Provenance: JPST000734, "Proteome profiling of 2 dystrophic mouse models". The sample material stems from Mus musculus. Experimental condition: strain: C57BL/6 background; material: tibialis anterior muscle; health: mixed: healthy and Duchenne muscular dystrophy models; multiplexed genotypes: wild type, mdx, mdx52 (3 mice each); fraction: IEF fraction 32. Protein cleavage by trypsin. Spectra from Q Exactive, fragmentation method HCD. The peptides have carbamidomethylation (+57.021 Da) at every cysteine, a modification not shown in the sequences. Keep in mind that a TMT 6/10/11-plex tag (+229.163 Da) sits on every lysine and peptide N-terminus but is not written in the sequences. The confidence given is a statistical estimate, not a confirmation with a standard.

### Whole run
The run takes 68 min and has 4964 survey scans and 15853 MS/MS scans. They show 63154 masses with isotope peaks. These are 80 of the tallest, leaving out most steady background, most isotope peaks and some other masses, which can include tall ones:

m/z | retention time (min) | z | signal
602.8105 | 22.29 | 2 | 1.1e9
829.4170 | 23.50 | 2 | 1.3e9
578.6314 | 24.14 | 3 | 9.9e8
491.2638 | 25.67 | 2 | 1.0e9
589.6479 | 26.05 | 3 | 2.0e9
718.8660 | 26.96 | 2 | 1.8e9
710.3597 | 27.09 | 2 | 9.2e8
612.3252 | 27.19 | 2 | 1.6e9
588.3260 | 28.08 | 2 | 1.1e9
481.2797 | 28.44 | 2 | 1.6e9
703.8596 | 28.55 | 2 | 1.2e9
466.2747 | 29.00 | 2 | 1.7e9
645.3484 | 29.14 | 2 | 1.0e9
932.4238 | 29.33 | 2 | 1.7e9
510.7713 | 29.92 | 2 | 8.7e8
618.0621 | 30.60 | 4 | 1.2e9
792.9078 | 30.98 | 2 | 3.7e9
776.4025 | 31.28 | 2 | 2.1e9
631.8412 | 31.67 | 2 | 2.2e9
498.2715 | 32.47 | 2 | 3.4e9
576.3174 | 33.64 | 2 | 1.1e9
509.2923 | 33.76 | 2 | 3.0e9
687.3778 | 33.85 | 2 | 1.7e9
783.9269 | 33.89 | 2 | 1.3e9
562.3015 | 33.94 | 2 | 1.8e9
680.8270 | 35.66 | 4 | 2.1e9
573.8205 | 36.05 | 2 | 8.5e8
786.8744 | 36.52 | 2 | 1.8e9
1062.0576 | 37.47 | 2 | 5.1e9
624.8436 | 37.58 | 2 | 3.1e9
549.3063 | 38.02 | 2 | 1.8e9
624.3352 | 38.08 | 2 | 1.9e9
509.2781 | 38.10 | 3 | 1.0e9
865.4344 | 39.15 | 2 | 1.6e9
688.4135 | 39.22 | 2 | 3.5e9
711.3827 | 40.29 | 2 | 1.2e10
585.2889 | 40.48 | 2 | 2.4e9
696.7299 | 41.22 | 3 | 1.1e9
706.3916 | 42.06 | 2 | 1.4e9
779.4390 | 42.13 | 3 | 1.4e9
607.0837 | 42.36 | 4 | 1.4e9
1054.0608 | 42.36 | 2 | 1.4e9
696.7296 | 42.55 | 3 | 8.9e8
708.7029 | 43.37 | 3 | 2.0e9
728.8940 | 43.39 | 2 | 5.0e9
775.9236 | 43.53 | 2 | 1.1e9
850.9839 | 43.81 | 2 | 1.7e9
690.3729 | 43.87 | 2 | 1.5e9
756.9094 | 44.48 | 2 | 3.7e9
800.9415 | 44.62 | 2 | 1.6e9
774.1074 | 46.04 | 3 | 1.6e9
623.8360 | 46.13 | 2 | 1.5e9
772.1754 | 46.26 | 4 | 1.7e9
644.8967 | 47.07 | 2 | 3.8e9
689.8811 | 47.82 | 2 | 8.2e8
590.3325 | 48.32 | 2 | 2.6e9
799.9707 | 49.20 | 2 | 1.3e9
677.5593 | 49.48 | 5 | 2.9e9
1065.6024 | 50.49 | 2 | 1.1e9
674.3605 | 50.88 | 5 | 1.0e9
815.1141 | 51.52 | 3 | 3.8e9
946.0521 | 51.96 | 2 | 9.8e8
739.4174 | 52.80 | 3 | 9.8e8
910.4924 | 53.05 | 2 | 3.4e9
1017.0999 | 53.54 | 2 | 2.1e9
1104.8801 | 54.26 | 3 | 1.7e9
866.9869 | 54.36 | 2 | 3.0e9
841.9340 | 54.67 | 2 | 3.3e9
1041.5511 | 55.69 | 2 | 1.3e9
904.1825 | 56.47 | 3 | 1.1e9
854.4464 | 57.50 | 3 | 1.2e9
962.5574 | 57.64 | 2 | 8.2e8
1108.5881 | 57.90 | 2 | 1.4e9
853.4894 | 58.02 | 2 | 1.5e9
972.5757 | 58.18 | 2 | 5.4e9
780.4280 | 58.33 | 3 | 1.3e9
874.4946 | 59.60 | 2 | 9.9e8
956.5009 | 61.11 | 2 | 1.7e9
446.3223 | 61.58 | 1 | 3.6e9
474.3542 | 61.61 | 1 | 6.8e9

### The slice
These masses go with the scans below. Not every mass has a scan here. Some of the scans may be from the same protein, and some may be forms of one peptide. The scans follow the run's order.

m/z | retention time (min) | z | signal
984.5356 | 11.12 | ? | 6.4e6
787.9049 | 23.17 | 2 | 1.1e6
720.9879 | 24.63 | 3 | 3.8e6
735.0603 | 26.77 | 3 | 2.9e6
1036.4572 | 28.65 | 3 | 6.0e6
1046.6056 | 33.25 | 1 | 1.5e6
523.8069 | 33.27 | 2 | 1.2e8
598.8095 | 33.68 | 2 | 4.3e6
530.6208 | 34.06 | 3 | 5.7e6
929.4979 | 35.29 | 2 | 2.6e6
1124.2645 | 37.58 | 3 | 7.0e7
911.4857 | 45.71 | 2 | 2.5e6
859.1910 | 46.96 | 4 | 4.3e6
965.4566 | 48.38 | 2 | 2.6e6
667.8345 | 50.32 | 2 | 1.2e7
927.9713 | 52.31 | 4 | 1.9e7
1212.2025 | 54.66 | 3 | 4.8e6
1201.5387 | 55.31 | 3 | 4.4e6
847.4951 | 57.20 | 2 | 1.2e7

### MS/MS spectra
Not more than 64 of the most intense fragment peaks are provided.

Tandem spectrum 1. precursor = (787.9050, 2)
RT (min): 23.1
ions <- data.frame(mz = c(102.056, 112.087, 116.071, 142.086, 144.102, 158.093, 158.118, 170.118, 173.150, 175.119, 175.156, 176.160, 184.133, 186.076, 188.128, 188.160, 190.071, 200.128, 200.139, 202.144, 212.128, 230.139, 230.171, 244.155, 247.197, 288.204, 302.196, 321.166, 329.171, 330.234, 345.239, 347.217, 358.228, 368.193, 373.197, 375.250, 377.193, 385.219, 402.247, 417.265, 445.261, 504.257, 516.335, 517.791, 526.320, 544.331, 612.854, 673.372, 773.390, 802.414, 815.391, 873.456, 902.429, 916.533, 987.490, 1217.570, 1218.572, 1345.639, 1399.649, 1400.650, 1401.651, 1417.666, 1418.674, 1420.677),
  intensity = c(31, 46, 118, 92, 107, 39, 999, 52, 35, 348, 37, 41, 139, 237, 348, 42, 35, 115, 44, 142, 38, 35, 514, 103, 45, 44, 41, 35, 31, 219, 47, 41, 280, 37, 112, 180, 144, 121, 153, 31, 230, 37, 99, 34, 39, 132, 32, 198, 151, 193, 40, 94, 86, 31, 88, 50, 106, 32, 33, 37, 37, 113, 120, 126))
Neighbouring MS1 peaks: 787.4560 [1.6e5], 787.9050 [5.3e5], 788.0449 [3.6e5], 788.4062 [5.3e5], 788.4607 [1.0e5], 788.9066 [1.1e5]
Peaks accounted for: 175.119: y1, 288.204: y2, 402.247: y3, 773.390: y7, 902.429: y8, 1217.570: y11, 358.228: b1, 445.261: b2, 544.331: b3, 673.372: b4, 802.414: b5, 873.456: b6, 987.490: b7, 158.093: y1-NH3, 385.219: y3-NH3, 526.320: b3-H2O, 330.234: a1, 417.265: a2, 516.335: a3, 102.056: Imm-E, 112.087: Imm-R-NH3, 230.171: intact tag
First choice: QSVEEANGENLR, 99%

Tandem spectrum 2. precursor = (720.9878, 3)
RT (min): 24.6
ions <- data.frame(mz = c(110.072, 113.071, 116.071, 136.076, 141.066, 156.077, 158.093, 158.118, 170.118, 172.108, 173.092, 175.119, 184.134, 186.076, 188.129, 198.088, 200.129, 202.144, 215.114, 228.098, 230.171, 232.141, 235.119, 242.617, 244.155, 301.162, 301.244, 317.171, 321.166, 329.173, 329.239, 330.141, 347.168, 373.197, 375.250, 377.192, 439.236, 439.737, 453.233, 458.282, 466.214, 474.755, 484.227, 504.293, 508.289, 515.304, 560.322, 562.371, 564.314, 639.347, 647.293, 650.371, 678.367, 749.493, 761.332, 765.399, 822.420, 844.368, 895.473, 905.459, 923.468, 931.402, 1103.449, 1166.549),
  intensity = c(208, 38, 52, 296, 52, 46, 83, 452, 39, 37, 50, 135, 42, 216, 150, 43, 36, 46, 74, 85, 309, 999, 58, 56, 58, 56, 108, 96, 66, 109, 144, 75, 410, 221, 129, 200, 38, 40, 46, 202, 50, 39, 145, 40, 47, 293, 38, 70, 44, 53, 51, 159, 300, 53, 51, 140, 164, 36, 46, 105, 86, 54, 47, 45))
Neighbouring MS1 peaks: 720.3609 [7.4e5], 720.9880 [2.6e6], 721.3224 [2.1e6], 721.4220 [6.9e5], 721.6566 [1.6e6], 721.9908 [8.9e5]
Peaks accounted for: 175.119: y1, 232.141: y2, 347.168: y3, 484.227: y4, 242.617: y4^2, 647.293: y5, 761.332: y6, 329.239: b1, 458.282: b2, 515.304: b3, 678.367: b4, 765.399: b5, 822.420: b6, 923.468: b7, 1166.549: b10, 158.093: y1-NH3, 215.114: y2-NH3, 330.141: y3-NH3, 466.214: y4-H2O, 844.368: y7-CH4SO, 931.402: y8-CH4SO, 1103.449: y10-CH4SO, 905.459: b7-H2O, 301.244: a1, 650.371: a4, 895.473: a7, 173.092: internal TA, 110.072: Imm-H, 136.076: Imm-Y, 230.171: intact tag
First choice: VEGYSGTAGDSM(ox)NYHN(deam)GR, 99%

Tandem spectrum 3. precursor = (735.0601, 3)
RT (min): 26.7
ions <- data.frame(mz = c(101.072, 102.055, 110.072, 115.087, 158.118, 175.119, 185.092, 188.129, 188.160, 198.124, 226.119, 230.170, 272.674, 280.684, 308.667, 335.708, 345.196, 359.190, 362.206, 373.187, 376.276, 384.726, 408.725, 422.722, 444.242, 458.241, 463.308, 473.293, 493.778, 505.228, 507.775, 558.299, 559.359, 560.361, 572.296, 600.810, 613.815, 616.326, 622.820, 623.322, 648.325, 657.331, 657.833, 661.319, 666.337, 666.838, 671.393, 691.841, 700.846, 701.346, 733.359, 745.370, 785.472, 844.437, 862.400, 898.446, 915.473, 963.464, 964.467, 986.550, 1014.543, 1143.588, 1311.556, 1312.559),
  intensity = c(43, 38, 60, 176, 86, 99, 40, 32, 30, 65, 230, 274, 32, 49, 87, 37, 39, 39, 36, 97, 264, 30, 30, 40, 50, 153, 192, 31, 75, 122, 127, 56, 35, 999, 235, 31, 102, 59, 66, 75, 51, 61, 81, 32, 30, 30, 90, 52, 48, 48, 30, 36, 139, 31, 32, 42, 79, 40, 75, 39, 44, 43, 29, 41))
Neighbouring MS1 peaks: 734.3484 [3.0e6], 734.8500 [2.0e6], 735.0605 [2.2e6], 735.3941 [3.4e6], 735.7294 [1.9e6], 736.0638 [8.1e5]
Peaks accounted for: 376.276: y1, 463.308: y2, 560.361: y3, 280.684: y3^2, 785.472: y5, 345.196: b1, 616.326: b3, 308.667: b3^2, 745.370: b4, 373.187: b4^2, 844.437: b5, 422.722: b5^2, 915.473: b6, 458.241: b6^2, 1014.543: b7, 507.775: b7^2, 1143.588: b8, 572.296: b8^2, 622.820: b9^2, 666.337: b10^2, 671.393: y4-NH3, 335.708: y4-H2O^2, 384.726: y5-NH3^2, 898.446: b6-NH3, 613.815: b9-H2O^2, 657.331: b10-H2O^2, 700.846: b11-H2O^2, 701.346: b11-NH3^2, 986.550: a7, 185.092: internal SP, 198.124: internal PQ-CO, 226.119: internal PQ, 101.072: Imm-Q, 102.055: Imm-E, 230.170: intact tag, 623.322: b9^2 isotope, 657.833: b10-H2O^2 isotope, 666.838: b10^2 isotope
First choice: DRDEVAVETSSPQPSK, 99%

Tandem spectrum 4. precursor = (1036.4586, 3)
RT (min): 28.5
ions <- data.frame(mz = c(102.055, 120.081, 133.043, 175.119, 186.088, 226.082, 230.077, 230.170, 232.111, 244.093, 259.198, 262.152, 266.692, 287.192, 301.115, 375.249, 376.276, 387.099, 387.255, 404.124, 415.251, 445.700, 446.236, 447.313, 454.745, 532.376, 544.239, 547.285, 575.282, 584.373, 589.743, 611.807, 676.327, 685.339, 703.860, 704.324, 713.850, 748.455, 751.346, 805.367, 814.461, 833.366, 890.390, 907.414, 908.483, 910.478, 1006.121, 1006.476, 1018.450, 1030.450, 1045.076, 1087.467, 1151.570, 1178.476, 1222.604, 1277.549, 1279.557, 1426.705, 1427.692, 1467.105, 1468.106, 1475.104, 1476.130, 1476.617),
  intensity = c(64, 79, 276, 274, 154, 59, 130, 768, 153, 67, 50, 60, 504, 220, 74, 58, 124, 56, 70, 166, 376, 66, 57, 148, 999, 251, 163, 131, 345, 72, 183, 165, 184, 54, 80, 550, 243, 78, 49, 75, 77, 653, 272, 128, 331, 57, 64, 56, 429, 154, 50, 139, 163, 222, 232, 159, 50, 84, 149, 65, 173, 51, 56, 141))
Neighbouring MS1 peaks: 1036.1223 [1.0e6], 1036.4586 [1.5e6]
Peaks accounted for: 175.119: y1, 532.376: y2, 266.692: y2^2, 748.455: y4, 908.483: y5, 454.745: y5^2, 1151.570: y8, 1222.604: y9, 611.807: y9^2, 685.339: y10^2, 1426.705: y11, 713.850: y11^2, 287.192: b1, 415.251: b2, 575.282: b3, 704.324: b4, 833.366: b5, 890.390: b6, 1018.450: b7, 1178.476: b8, 1277.549: b9, 446.236: y5-NH3^2, 1006.476: y6-NH3, 259.198: a1, 387.255: a2, 547.285: a3, 676.327: a4, 805.367: a5, 1030.450: prec-NH3^3, 186.088: internal GQ, 226.082: internal NE-H2O, 244.093: internal NE, 301.115: internal NEG, 404.124: internal CNE, 102.055: Imm-E, 120.081: Imm-F, 133.043: Imm-C(cam), 230.170: intact tag
First choice: GQCEEGQCVCNEGFAGADCSEKR selected as M+1, 99%

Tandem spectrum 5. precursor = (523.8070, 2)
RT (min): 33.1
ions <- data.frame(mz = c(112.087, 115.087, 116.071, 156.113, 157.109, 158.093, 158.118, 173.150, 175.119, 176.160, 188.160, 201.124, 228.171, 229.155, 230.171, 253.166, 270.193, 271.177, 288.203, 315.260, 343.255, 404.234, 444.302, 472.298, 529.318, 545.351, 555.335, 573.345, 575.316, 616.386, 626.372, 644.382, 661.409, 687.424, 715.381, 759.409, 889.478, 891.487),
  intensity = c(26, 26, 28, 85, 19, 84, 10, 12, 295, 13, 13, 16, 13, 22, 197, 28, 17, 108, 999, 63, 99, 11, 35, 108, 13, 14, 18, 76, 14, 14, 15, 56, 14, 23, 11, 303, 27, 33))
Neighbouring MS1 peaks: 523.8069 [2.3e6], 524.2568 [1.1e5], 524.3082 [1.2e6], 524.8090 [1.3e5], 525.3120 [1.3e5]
Peaks accounted for: 175.119: y1, 288.203: y2, 575.316: y5, 343.255: b1, 472.298: b2, 573.345: b3, 644.382: b4, 759.409: b5, 157.109: y1-H2O, 158.093: y1-NH3, 270.193: y2-H2O, 271.177: y2-NH3, 555.335: b3-H2O, 626.372: b4-H2O, 315.260: a1, 444.302: a2, 545.351: a3, 616.386: a4, 112.087: Imm-R-NH3, 230.171: intact tag
First choice: LETADLR, 99%

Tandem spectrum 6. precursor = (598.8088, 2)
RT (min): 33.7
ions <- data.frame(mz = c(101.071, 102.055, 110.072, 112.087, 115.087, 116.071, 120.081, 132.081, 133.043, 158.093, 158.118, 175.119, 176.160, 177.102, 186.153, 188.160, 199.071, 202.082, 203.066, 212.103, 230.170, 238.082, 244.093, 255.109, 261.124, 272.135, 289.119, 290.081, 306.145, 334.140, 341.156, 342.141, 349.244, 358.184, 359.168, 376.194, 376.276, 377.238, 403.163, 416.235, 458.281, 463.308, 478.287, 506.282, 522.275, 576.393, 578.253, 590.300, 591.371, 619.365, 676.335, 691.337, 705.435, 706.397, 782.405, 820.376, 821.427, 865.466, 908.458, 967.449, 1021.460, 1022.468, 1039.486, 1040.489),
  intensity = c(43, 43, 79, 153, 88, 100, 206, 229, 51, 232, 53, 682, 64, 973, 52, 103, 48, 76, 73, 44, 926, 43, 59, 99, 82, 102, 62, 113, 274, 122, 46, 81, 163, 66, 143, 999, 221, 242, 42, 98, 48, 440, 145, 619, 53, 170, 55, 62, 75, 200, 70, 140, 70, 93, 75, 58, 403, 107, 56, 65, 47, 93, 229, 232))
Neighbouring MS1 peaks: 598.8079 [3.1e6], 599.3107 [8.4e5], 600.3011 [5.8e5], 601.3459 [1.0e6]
Peaks accounted for: 175.119: y1, 376.194: y3, 578.253: y5, 691.337: y6, 820.376: y7, 377.238: b1, 506.282: b2, 619.365: b3, 706.397: b4, 821.427: b5, 908.458: b6, 158.093: y1-NH3, 272.135: y2-NH3, 358.184: y3-H2O, 359.168: y3-NH3, 349.244: a1, 478.287: a2, 591.371: a3, 590.300: prec-NH3^2, 202.082: internal SN, 203.066: internal SD, 102.055: Imm-E, 112.087: Imm-R-NH3, 120.081: Imm-F, 230.170: intact tag
First choice: FEISDSNR, 99%

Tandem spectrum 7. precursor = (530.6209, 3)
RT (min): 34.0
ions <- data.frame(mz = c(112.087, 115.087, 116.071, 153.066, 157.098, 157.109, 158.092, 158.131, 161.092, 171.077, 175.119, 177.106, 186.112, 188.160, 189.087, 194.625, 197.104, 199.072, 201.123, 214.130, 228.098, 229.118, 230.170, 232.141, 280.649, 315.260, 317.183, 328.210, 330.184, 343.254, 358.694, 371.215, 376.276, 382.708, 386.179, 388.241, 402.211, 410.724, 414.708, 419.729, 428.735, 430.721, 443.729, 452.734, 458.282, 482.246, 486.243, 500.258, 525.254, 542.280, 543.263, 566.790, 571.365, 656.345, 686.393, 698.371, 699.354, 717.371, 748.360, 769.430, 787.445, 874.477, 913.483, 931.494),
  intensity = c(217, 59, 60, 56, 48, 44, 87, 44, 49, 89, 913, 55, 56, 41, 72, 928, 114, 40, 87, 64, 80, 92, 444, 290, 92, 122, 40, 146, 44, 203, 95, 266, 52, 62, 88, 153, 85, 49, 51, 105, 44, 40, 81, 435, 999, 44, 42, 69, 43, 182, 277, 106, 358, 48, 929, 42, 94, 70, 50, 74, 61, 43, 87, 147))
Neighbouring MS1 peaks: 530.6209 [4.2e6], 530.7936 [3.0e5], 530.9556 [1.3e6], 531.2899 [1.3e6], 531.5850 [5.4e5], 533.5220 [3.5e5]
Peaks accounted for: 175.119: y1, 388.241: y3, 194.625: y3^2, 280.649: y5^2, 330.184: y6^2, 358.694: y7^2, 402.211: y8^2, 452.734: y9^2, 566.790: y11^2, 343.254: b1, 458.282: b2, 571.365: b3, 686.393: b4, 787.445: b5, 874.477: b6, 931.494: b7, 157.109: y1-H2O, 158.092: y1-NH3, 371.215: y3-NH3, 186.112: y3-NH3^2, 486.243: y4-NH3, 542.280: y5-H2O, 543.263: y5-NH3, 698.371: y7-H2O, 699.354: y7-NH3, 443.729: y9-H2O^2, 769.430: b5-H2O, 913.483: b7-H2O, 315.260: a1, 157.098: internal GV, 161.092: internal TS-CO, 171.077: internal TS-H2O, 189.087: internal TS, 201.123: internal DL-CO, 214.130: internal GR, 229.118: internal DL, 386.179: internal GDGR, 112.087: Imm-R-NH3, 230.170: intact tag
First choice: LDLDTSGVGDGRR, 99%

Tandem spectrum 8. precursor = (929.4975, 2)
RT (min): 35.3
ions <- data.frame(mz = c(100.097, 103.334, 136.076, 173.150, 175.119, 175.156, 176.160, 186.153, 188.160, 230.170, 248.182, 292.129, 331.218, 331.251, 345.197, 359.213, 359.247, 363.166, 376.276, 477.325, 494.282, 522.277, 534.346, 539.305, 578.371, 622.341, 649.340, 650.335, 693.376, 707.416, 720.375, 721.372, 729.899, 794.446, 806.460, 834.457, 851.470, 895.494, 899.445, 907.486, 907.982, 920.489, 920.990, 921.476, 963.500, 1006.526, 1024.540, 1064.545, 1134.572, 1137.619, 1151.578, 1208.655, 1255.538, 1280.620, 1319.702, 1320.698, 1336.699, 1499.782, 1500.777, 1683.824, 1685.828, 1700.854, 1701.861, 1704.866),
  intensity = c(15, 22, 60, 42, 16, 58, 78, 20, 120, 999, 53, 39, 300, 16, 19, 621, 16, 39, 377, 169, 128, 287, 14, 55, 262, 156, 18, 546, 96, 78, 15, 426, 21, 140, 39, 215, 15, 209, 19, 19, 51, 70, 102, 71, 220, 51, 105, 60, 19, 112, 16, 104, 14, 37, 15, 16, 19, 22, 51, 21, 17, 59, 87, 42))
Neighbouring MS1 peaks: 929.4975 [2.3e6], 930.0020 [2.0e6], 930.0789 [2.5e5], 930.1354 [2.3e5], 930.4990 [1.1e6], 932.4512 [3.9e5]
Peaks accounted for: 376.276: y1, 477.325: y2, 578.371: y3, 707.416: y4, 794.446: y5, 895.494: y6, 1024.540: y7, 1137.619: y8, 1208.655: y9, 1499.782: y11, 359.213: b1, 522.277: b2, 650.335: b3, 721.372: b4, 834.457: b5, 963.500: b6, 1064.545: b7, 1151.578: b8, 1280.620: b9, 359.247: y1-NH3, 1006.526: y7-H2O, 1319.702: y10-NH3, 331.218: a1, 494.282: a2, 622.341: a3, 693.376: a4, 806.460: a5, 920.489: prec-H2O^2, 920.990: prec-NH3^2, 292.129: internal YQ, 363.166: internal YQA, 136.076: Imm-Y, 230.170: intact tag, 1320.698: y10-NH3 isotope
First choice: EYQALETSETTK, 99%

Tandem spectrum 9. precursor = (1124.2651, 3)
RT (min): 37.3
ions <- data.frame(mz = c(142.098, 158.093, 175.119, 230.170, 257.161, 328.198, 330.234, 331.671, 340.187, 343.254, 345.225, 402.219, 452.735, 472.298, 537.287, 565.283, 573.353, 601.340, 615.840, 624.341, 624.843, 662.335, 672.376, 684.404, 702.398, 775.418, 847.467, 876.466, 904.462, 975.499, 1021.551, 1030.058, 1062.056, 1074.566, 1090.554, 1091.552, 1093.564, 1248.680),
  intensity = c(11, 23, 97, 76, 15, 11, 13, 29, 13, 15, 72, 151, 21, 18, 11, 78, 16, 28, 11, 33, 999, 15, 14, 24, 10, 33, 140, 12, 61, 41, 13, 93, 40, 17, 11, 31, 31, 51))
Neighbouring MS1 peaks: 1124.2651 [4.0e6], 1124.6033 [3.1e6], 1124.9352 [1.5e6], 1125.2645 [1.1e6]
Peaks accounted for: no assignments
First choice: none found

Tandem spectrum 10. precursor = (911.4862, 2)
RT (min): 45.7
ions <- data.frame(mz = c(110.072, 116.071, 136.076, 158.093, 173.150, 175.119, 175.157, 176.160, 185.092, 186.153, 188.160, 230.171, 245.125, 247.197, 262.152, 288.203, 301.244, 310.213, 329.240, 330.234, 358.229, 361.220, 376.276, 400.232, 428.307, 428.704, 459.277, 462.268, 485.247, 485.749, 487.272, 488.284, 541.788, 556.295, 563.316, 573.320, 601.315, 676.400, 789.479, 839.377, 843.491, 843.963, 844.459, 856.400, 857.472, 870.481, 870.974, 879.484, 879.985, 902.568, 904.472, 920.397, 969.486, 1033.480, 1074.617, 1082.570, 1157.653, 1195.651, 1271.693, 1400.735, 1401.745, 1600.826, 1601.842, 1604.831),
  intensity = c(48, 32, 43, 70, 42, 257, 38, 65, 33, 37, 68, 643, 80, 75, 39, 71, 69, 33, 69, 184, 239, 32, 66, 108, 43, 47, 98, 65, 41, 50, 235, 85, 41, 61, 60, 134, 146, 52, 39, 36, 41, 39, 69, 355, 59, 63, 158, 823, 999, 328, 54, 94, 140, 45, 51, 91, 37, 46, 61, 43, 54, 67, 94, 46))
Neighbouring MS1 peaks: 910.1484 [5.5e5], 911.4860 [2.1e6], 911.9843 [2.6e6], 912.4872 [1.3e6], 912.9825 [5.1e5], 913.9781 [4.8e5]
Peaks accounted for: 175.119: y1, 262.152: y2, 361.220: y3, 462.268: y4, 563.316: y5, 676.400: y6, 789.479: y7, 902.568: y8, 1074.617: y10, 358.229: b1, 487.272: b2, 601.315: b3, 920.397: b6, 1033.480: b7, 158.093: y1-NH3, 245.125: y2-NH3, 1157.653: y11-CH4SO, 1271.693: y12-CH4SO, 1400.735: y13-CH4SO, 856.400: b6-CH4SO, 969.486: b7-CH4SO, 1082.570: b8-CH4SO, 1195.651: b9-CH4SO, 330.234: a1, 459.277: a2, 573.320: a3, 879.484: prec-CH4SO^2, 230.171: intact tag, 879.985: prec-CH4SO^2 isotope, 1401.745: y13-CH4SO isotope
First choice: QENM(ox)GDLLLTTVSR, 99%

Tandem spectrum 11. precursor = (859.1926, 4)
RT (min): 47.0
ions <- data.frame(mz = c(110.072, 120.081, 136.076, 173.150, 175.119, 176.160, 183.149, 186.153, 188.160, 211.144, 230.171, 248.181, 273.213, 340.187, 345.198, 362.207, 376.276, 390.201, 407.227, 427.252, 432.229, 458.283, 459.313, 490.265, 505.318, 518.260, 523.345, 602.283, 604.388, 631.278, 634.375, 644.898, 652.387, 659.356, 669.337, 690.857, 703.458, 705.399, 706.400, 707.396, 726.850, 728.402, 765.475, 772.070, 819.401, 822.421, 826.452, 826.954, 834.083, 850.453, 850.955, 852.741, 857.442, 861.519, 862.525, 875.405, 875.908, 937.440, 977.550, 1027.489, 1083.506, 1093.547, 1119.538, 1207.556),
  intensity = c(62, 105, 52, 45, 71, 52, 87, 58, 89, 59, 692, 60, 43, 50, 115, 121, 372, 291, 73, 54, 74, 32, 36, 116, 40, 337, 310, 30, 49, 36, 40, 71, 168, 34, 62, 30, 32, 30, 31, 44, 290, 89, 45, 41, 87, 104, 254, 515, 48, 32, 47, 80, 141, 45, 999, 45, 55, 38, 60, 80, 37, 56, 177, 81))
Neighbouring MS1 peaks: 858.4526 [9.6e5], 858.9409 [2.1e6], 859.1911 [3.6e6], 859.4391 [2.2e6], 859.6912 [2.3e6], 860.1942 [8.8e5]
Peaks accounted for: 376.276: y1, 523.345: y2, 652.387: y3, 765.475: y4, 862.525: y5, 977.550: y6, 772.070: y16^3, 390.201: b1, 518.260: b2, 728.402: b4, 857.442: b5, 1119.538: b7, 875.405: b13^2, 819.401: b17^3, 634.375: y3-H2O, 362.207: a1, 490.265: a2, 183.149: internal PI-CO, 211.144: internal PI, 340.187: internal PIE, 602.283: internal PIEFD, 659.356: internal AKDD, 707.396: internal DYAK, 120.081: Imm-F, 136.076: Imm-Y, 230.171: intact tag, 875.908: b13^2 isotope
First choice: CQPIEFDSTGNRDYAKDDPLEFK selected as M+1, 99%

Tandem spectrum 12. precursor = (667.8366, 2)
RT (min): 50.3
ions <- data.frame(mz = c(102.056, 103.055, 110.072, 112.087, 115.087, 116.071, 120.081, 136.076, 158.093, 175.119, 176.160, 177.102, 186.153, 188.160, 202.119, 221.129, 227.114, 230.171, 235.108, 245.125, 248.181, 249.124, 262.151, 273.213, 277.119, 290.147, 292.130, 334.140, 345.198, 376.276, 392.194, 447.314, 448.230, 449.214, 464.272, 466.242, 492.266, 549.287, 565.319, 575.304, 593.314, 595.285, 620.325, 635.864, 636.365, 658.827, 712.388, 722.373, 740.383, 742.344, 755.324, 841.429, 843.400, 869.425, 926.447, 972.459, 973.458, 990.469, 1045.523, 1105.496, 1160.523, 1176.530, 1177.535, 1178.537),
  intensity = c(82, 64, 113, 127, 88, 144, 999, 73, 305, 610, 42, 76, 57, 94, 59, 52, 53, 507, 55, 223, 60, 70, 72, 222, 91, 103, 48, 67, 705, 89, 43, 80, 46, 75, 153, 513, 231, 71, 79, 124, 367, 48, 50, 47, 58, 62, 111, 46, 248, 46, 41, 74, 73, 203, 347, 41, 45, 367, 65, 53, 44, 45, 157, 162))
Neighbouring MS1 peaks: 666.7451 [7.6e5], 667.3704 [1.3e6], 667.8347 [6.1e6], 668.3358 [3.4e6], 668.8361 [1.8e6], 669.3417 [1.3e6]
Peaks accounted for: 175.119: y1, 262.151: y2, 466.242: y4, 595.285: y5, 843.400: y7, 990.469: y8, 345.198: b1, 492.266: b2, 593.314: b3, 740.383: b4, 869.425: b5, 926.447: b6, 158.093: y1-NH3, 245.125: y2-NH3, 392.194: y3-NH3, 448.230: y4-H2O, 449.214: y4-NH3, 972.459: y8-H2O, 575.304: b3-H2O, 722.373: b4-H2O, 464.272: a2, 565.319: a3, 712.388: a4, 841.429: a5, 658.827: prec-H2O^2, 221.129: internal FT-CO, 235.108: internal FS, 249.124: internal FT, 277.119: internal FE, 292.130: internal GFS, 334.140: internal FEG, 102.056: Imm-E, 112.087: Imm-R-NH3, 120.081: Imm-F, 230.171: intact tag, 973.458: y8-H2O isotope
First choice: DFTFEGFSR, 99%

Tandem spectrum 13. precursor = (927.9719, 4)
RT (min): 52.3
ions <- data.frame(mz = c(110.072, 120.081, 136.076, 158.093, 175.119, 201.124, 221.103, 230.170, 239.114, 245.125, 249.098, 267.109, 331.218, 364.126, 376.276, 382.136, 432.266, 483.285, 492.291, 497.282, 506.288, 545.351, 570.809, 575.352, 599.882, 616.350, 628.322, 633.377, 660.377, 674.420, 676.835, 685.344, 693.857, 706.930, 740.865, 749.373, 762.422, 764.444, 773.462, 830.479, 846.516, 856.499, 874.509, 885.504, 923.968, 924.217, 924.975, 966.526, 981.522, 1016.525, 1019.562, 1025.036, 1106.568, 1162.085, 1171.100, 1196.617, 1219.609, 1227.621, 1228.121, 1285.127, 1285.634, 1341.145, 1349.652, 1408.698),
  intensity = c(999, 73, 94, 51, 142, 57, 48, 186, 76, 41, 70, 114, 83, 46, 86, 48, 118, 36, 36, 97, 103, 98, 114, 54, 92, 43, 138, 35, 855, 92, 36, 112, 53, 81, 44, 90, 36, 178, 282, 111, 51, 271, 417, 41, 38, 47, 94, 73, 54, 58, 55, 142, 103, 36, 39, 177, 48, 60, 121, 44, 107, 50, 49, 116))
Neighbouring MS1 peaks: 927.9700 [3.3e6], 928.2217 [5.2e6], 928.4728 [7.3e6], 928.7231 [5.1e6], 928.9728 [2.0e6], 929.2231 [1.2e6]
Peaks accounted for: 175.119: y1, 575.352: y5, 674.420: y6, 966.526: y8, 1196.617: y10, 1408.698: y12, 924.975: y16^2, 981.522: y17^2, 1025.036: y18^2, 1106.568: y19^2, 1227.621: y21^2, 1285.127: y22^2, 1349.652: y23^2, 331.218: b1, 432.266: b2, 545.351: b3, 660.377: b4, 773.462: b5, 874.509: b6, 506.288: b7^2, 570.809: b8^2, 628.322: b9^2, 685.344: b10^2, 749.373: b11^2, 158.093: y1-NH3, 245.125: y2-NH3, 1016.525: y18-NH3^2, 1162.085: y20-NH3^2, 1341.145: y23-NH3^2, 856.499: b6-H2O, 497.282: b7-H2O^2, 676.835: b10-NH3^2, 740.865: b11-NH3^2, 846.516: a6, 201.124: internal SI, 221.103: internal TH-H2O, 239.114: internal TH, 249.098: internal HE-H2O, 267.109: internal HE, 364.126: internal HED-H2O, 382.136: internal HED, 110.072: Imm-H, 136.076: Imm-Y, 230.170: intact tag, 1228.121: y21^2 isotope, 1285.634: y22^2 isotope
First choice: TTIDLTHEDNQYSIGNLRPDTEYEVSLISR, 99%

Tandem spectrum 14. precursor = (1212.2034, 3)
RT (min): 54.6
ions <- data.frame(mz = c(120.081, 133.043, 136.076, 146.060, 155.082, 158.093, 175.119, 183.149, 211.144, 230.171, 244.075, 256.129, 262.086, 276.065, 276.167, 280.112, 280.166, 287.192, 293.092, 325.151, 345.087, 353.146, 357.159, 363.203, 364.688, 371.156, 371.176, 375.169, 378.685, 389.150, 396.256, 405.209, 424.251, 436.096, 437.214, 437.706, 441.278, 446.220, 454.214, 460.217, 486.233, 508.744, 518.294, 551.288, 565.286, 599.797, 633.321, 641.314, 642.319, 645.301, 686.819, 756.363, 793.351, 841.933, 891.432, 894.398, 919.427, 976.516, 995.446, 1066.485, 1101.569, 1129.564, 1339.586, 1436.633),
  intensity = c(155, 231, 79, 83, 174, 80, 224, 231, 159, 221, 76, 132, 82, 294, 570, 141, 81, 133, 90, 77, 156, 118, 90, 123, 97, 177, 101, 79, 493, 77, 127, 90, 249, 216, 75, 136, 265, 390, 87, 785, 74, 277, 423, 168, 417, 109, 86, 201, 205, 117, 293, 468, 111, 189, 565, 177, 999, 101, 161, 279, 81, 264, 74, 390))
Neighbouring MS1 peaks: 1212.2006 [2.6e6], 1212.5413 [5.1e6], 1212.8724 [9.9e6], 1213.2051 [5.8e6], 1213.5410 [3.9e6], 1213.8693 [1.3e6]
Peaks accounted for: 175.119: y1, 276.167: y2, 405.209: y3, 518.294: y4, 633.321: y5, 793.351: y6, 894.398: y7, 995.446: y8, 1066.485: y9, 1339.586: y12, 1436.633: y13, 287.192: b1, 424.251: b2, 642.319: b3, 756.363: b4, 378.685: b4^2, 919.427: b5, 460.217: b5^2, 508.744: b6^2, 1129.564: b7, 565.286: b7^2, 645.301: b8^2, 158.093: y1-NH3, 686.819: b9-H2O^2, 396.256: a2, 891.432: a5, 1101.569: a7, 155.082: internal PG, 183.149: internal PL-CO, 211.144: internal PL, 244.075: internal CT-H2O, 256.129: internal PGT, 262.086: internal CT, 276.065: internal CD, 371.156: internal PGTD, 371.176: internal PLC, 375.169: internal NYP, 389.150: internal LCD, 436.096: internal CDC, 120.081: Imm-F, 133.043: Imm-C(cam), 136.076: Imm-Y, 230.171: intact tag
First choice: GHW(diox)NYPLCTLCDCFLPGTDATTCDLETR, 90%

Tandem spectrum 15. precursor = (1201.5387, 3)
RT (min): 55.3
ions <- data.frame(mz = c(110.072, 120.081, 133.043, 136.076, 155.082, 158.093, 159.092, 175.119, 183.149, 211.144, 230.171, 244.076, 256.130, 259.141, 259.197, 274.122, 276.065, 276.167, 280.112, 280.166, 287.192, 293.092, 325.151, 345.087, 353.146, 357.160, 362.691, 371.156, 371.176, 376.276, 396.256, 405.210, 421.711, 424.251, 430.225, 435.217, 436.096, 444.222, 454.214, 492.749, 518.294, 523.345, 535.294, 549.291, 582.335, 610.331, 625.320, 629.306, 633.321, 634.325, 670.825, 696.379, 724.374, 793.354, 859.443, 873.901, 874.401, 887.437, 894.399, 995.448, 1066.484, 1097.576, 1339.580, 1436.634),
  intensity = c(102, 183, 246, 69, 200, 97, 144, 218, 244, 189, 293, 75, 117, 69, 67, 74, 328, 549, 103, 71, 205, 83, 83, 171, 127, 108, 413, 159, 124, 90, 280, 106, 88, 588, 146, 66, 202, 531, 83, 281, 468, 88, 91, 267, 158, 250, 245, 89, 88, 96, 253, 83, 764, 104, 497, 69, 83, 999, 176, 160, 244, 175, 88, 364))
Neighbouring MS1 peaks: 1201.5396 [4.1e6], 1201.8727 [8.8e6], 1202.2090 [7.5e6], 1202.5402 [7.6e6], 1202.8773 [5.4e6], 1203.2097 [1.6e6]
Relative to scan 14, this peptide measures about 31.99 Da lighter. Shared peaks include scan 14's y4, y5, y6, y7, y8, y9, y12 and y13. Shifted by that mass, divided by the ion's charge: scan 14's b3 to 610.331, b4 to 724.374, b4^2 to 362.691, b5 to 887.437, b5^2 to 444.222.
Peaks accounted for: 175.119: y1, 276.167: y2, 405.210: y3, 518.294: y4, 633.321: y5, 793.354: y6, 894.399: y7, 995.448: y8, 1066.484: y9, 1339.580: y12, 1436.634: y13, 287.192: b1, 424.251: b2, 610.331: b3, 724.374: b4, 362.691: b4^2, 887.437: b5, 444.222: b5^2, 492.749: b6^2, 1097.576: b7, 549.291: b7^2, 629.306: b8^2, 873.901: b12^2, 158.093: y1-NH3, 259.141: y2-NH3, 435.217: b5-H2O^2, 670.825: b9-H2O^2, 259.197: a1, 396.256: a2, 582.335: a3, 696.379: a4, 859.443: a5, 155.082: internal PG, 183.149: internal PL-CO, 211.144: internal PL, 256.130: internal PGT, 274.122: internal LC, 276.065: internal CD, 371.156: internal PGTD, 371.176: internal PLC, 436.096: internal CDC, 110.072: Imm-H, 120.081: Imm-F, 133.043: Imm-C(cam), 136.076: Imm-Y, 159.092: Imm-W, 230.171: intact tag, 874.401: b12^2 isotope
First choice: GHWNYPLCTLCDCFLPGTDATTCDLETR, 99%

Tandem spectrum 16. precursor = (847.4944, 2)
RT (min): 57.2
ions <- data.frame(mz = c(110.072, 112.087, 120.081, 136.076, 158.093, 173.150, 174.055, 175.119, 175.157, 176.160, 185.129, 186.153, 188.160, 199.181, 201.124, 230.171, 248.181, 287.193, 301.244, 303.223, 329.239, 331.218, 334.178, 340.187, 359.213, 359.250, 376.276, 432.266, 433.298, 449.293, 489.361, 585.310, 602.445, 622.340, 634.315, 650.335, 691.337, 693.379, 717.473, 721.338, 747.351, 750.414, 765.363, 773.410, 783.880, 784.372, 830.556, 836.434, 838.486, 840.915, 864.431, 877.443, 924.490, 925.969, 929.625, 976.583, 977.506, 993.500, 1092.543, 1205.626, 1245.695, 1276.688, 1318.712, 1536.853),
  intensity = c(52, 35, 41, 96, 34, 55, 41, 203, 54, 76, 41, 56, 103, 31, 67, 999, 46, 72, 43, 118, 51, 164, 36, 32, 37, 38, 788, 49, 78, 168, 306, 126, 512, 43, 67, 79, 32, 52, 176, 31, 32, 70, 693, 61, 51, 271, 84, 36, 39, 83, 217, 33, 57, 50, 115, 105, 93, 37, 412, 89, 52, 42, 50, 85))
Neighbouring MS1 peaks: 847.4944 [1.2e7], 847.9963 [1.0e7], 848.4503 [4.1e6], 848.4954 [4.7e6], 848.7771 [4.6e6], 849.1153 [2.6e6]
Peaks accounted for: 376.276: y1, 489.361: y2, 602.445: y3, 717.473: y4, 830.556: y5, 929.625: y6, 331.218: b1, 432.266: b2, 650.335: b3, 765.363: b4, 864.431: b5, 977.506: b6, 1092.543: b7, 1205.626: b8, 1318.712: b9, 359.250: y1-NH3, 1245.695: y8-NH3, 747.351: b4-H2O, 303.223: a1, 622.340: a3, 836.434: a5, 838.486: prec-H2O^2, 230.171: intact tag
First choice: TTW(diox)DVIDIIK, 90%

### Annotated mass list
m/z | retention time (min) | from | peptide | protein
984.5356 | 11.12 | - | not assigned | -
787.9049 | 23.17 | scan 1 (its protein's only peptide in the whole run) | QSVEEANGENLR | Cep85 (rests on one peptide)
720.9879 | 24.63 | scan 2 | VEGYSGTAGDSM(ox)NYHN(deam)GR | Tnc
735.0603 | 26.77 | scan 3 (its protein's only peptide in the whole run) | DRDEVAVETSSPQPSK | Ctif (rests on one peptide)
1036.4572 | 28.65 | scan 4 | GQCEEGQCVCNEGFAGADCSEKR selected as M+1 | Tnc
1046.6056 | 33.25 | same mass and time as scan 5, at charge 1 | LETADLR | Lama2
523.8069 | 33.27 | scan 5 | LETADLR | Lama2
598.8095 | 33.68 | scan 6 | FEISDSNR | Siglec1
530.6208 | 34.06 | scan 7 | LDLDTSGVGDGRR | Siglec1
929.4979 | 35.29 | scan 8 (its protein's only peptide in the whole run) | EYQALETSETTK | Asdurf (rests on one peptide)
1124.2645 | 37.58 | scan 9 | not assigned | -
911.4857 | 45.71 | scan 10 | QENM(ox)GDLLLTTVSR | Pcnt
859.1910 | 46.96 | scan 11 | CQPIEFDSTGNRDYAKDDPLEFK selected as M+1 | Itgav
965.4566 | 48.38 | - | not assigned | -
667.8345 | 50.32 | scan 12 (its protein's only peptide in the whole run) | DFTFEGFSR | Zer1 (rests on one peptide)
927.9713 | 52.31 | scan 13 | TTIDLTHEDNQYSIGNLRPDTEYEVSLISR | Tnc
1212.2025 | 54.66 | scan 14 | GHW(diox)NYPLCTLCDCFLPGTDATTCDLETR | Lama2
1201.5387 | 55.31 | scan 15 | GHWNYPLCTLCDCFLPGTDATTCDLETR | Lama2
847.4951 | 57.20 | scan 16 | TTW(diox)DVIDIIK | Pcnt

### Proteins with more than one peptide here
- Scans 2, 4 and 13: 3 peptides of Tenascin (Tnc, Q80YX1). These scans cover residues 354-376, 847-876 and 2012-2029 of its 2110 residues.
- Scans 5, 14 and 15: 2 peptides of Laminin subunit alpha-2 (Lama2, Q60675). These scans cover residues 1092-1119 and 1998-2004 of its 3118 residues.
- Scans 6 and 7: 2 peptides of Sialoadhesin (Siglec1, Q62230). These scans cover residues 117-124 and 608-620 of its 1695 residues.
- Scans 10 and 16: 2 peptides of Pericentrin (Pcnt, P48725). These scans cover residues 1380-1393 and 1791-1800 of its 2898 residues.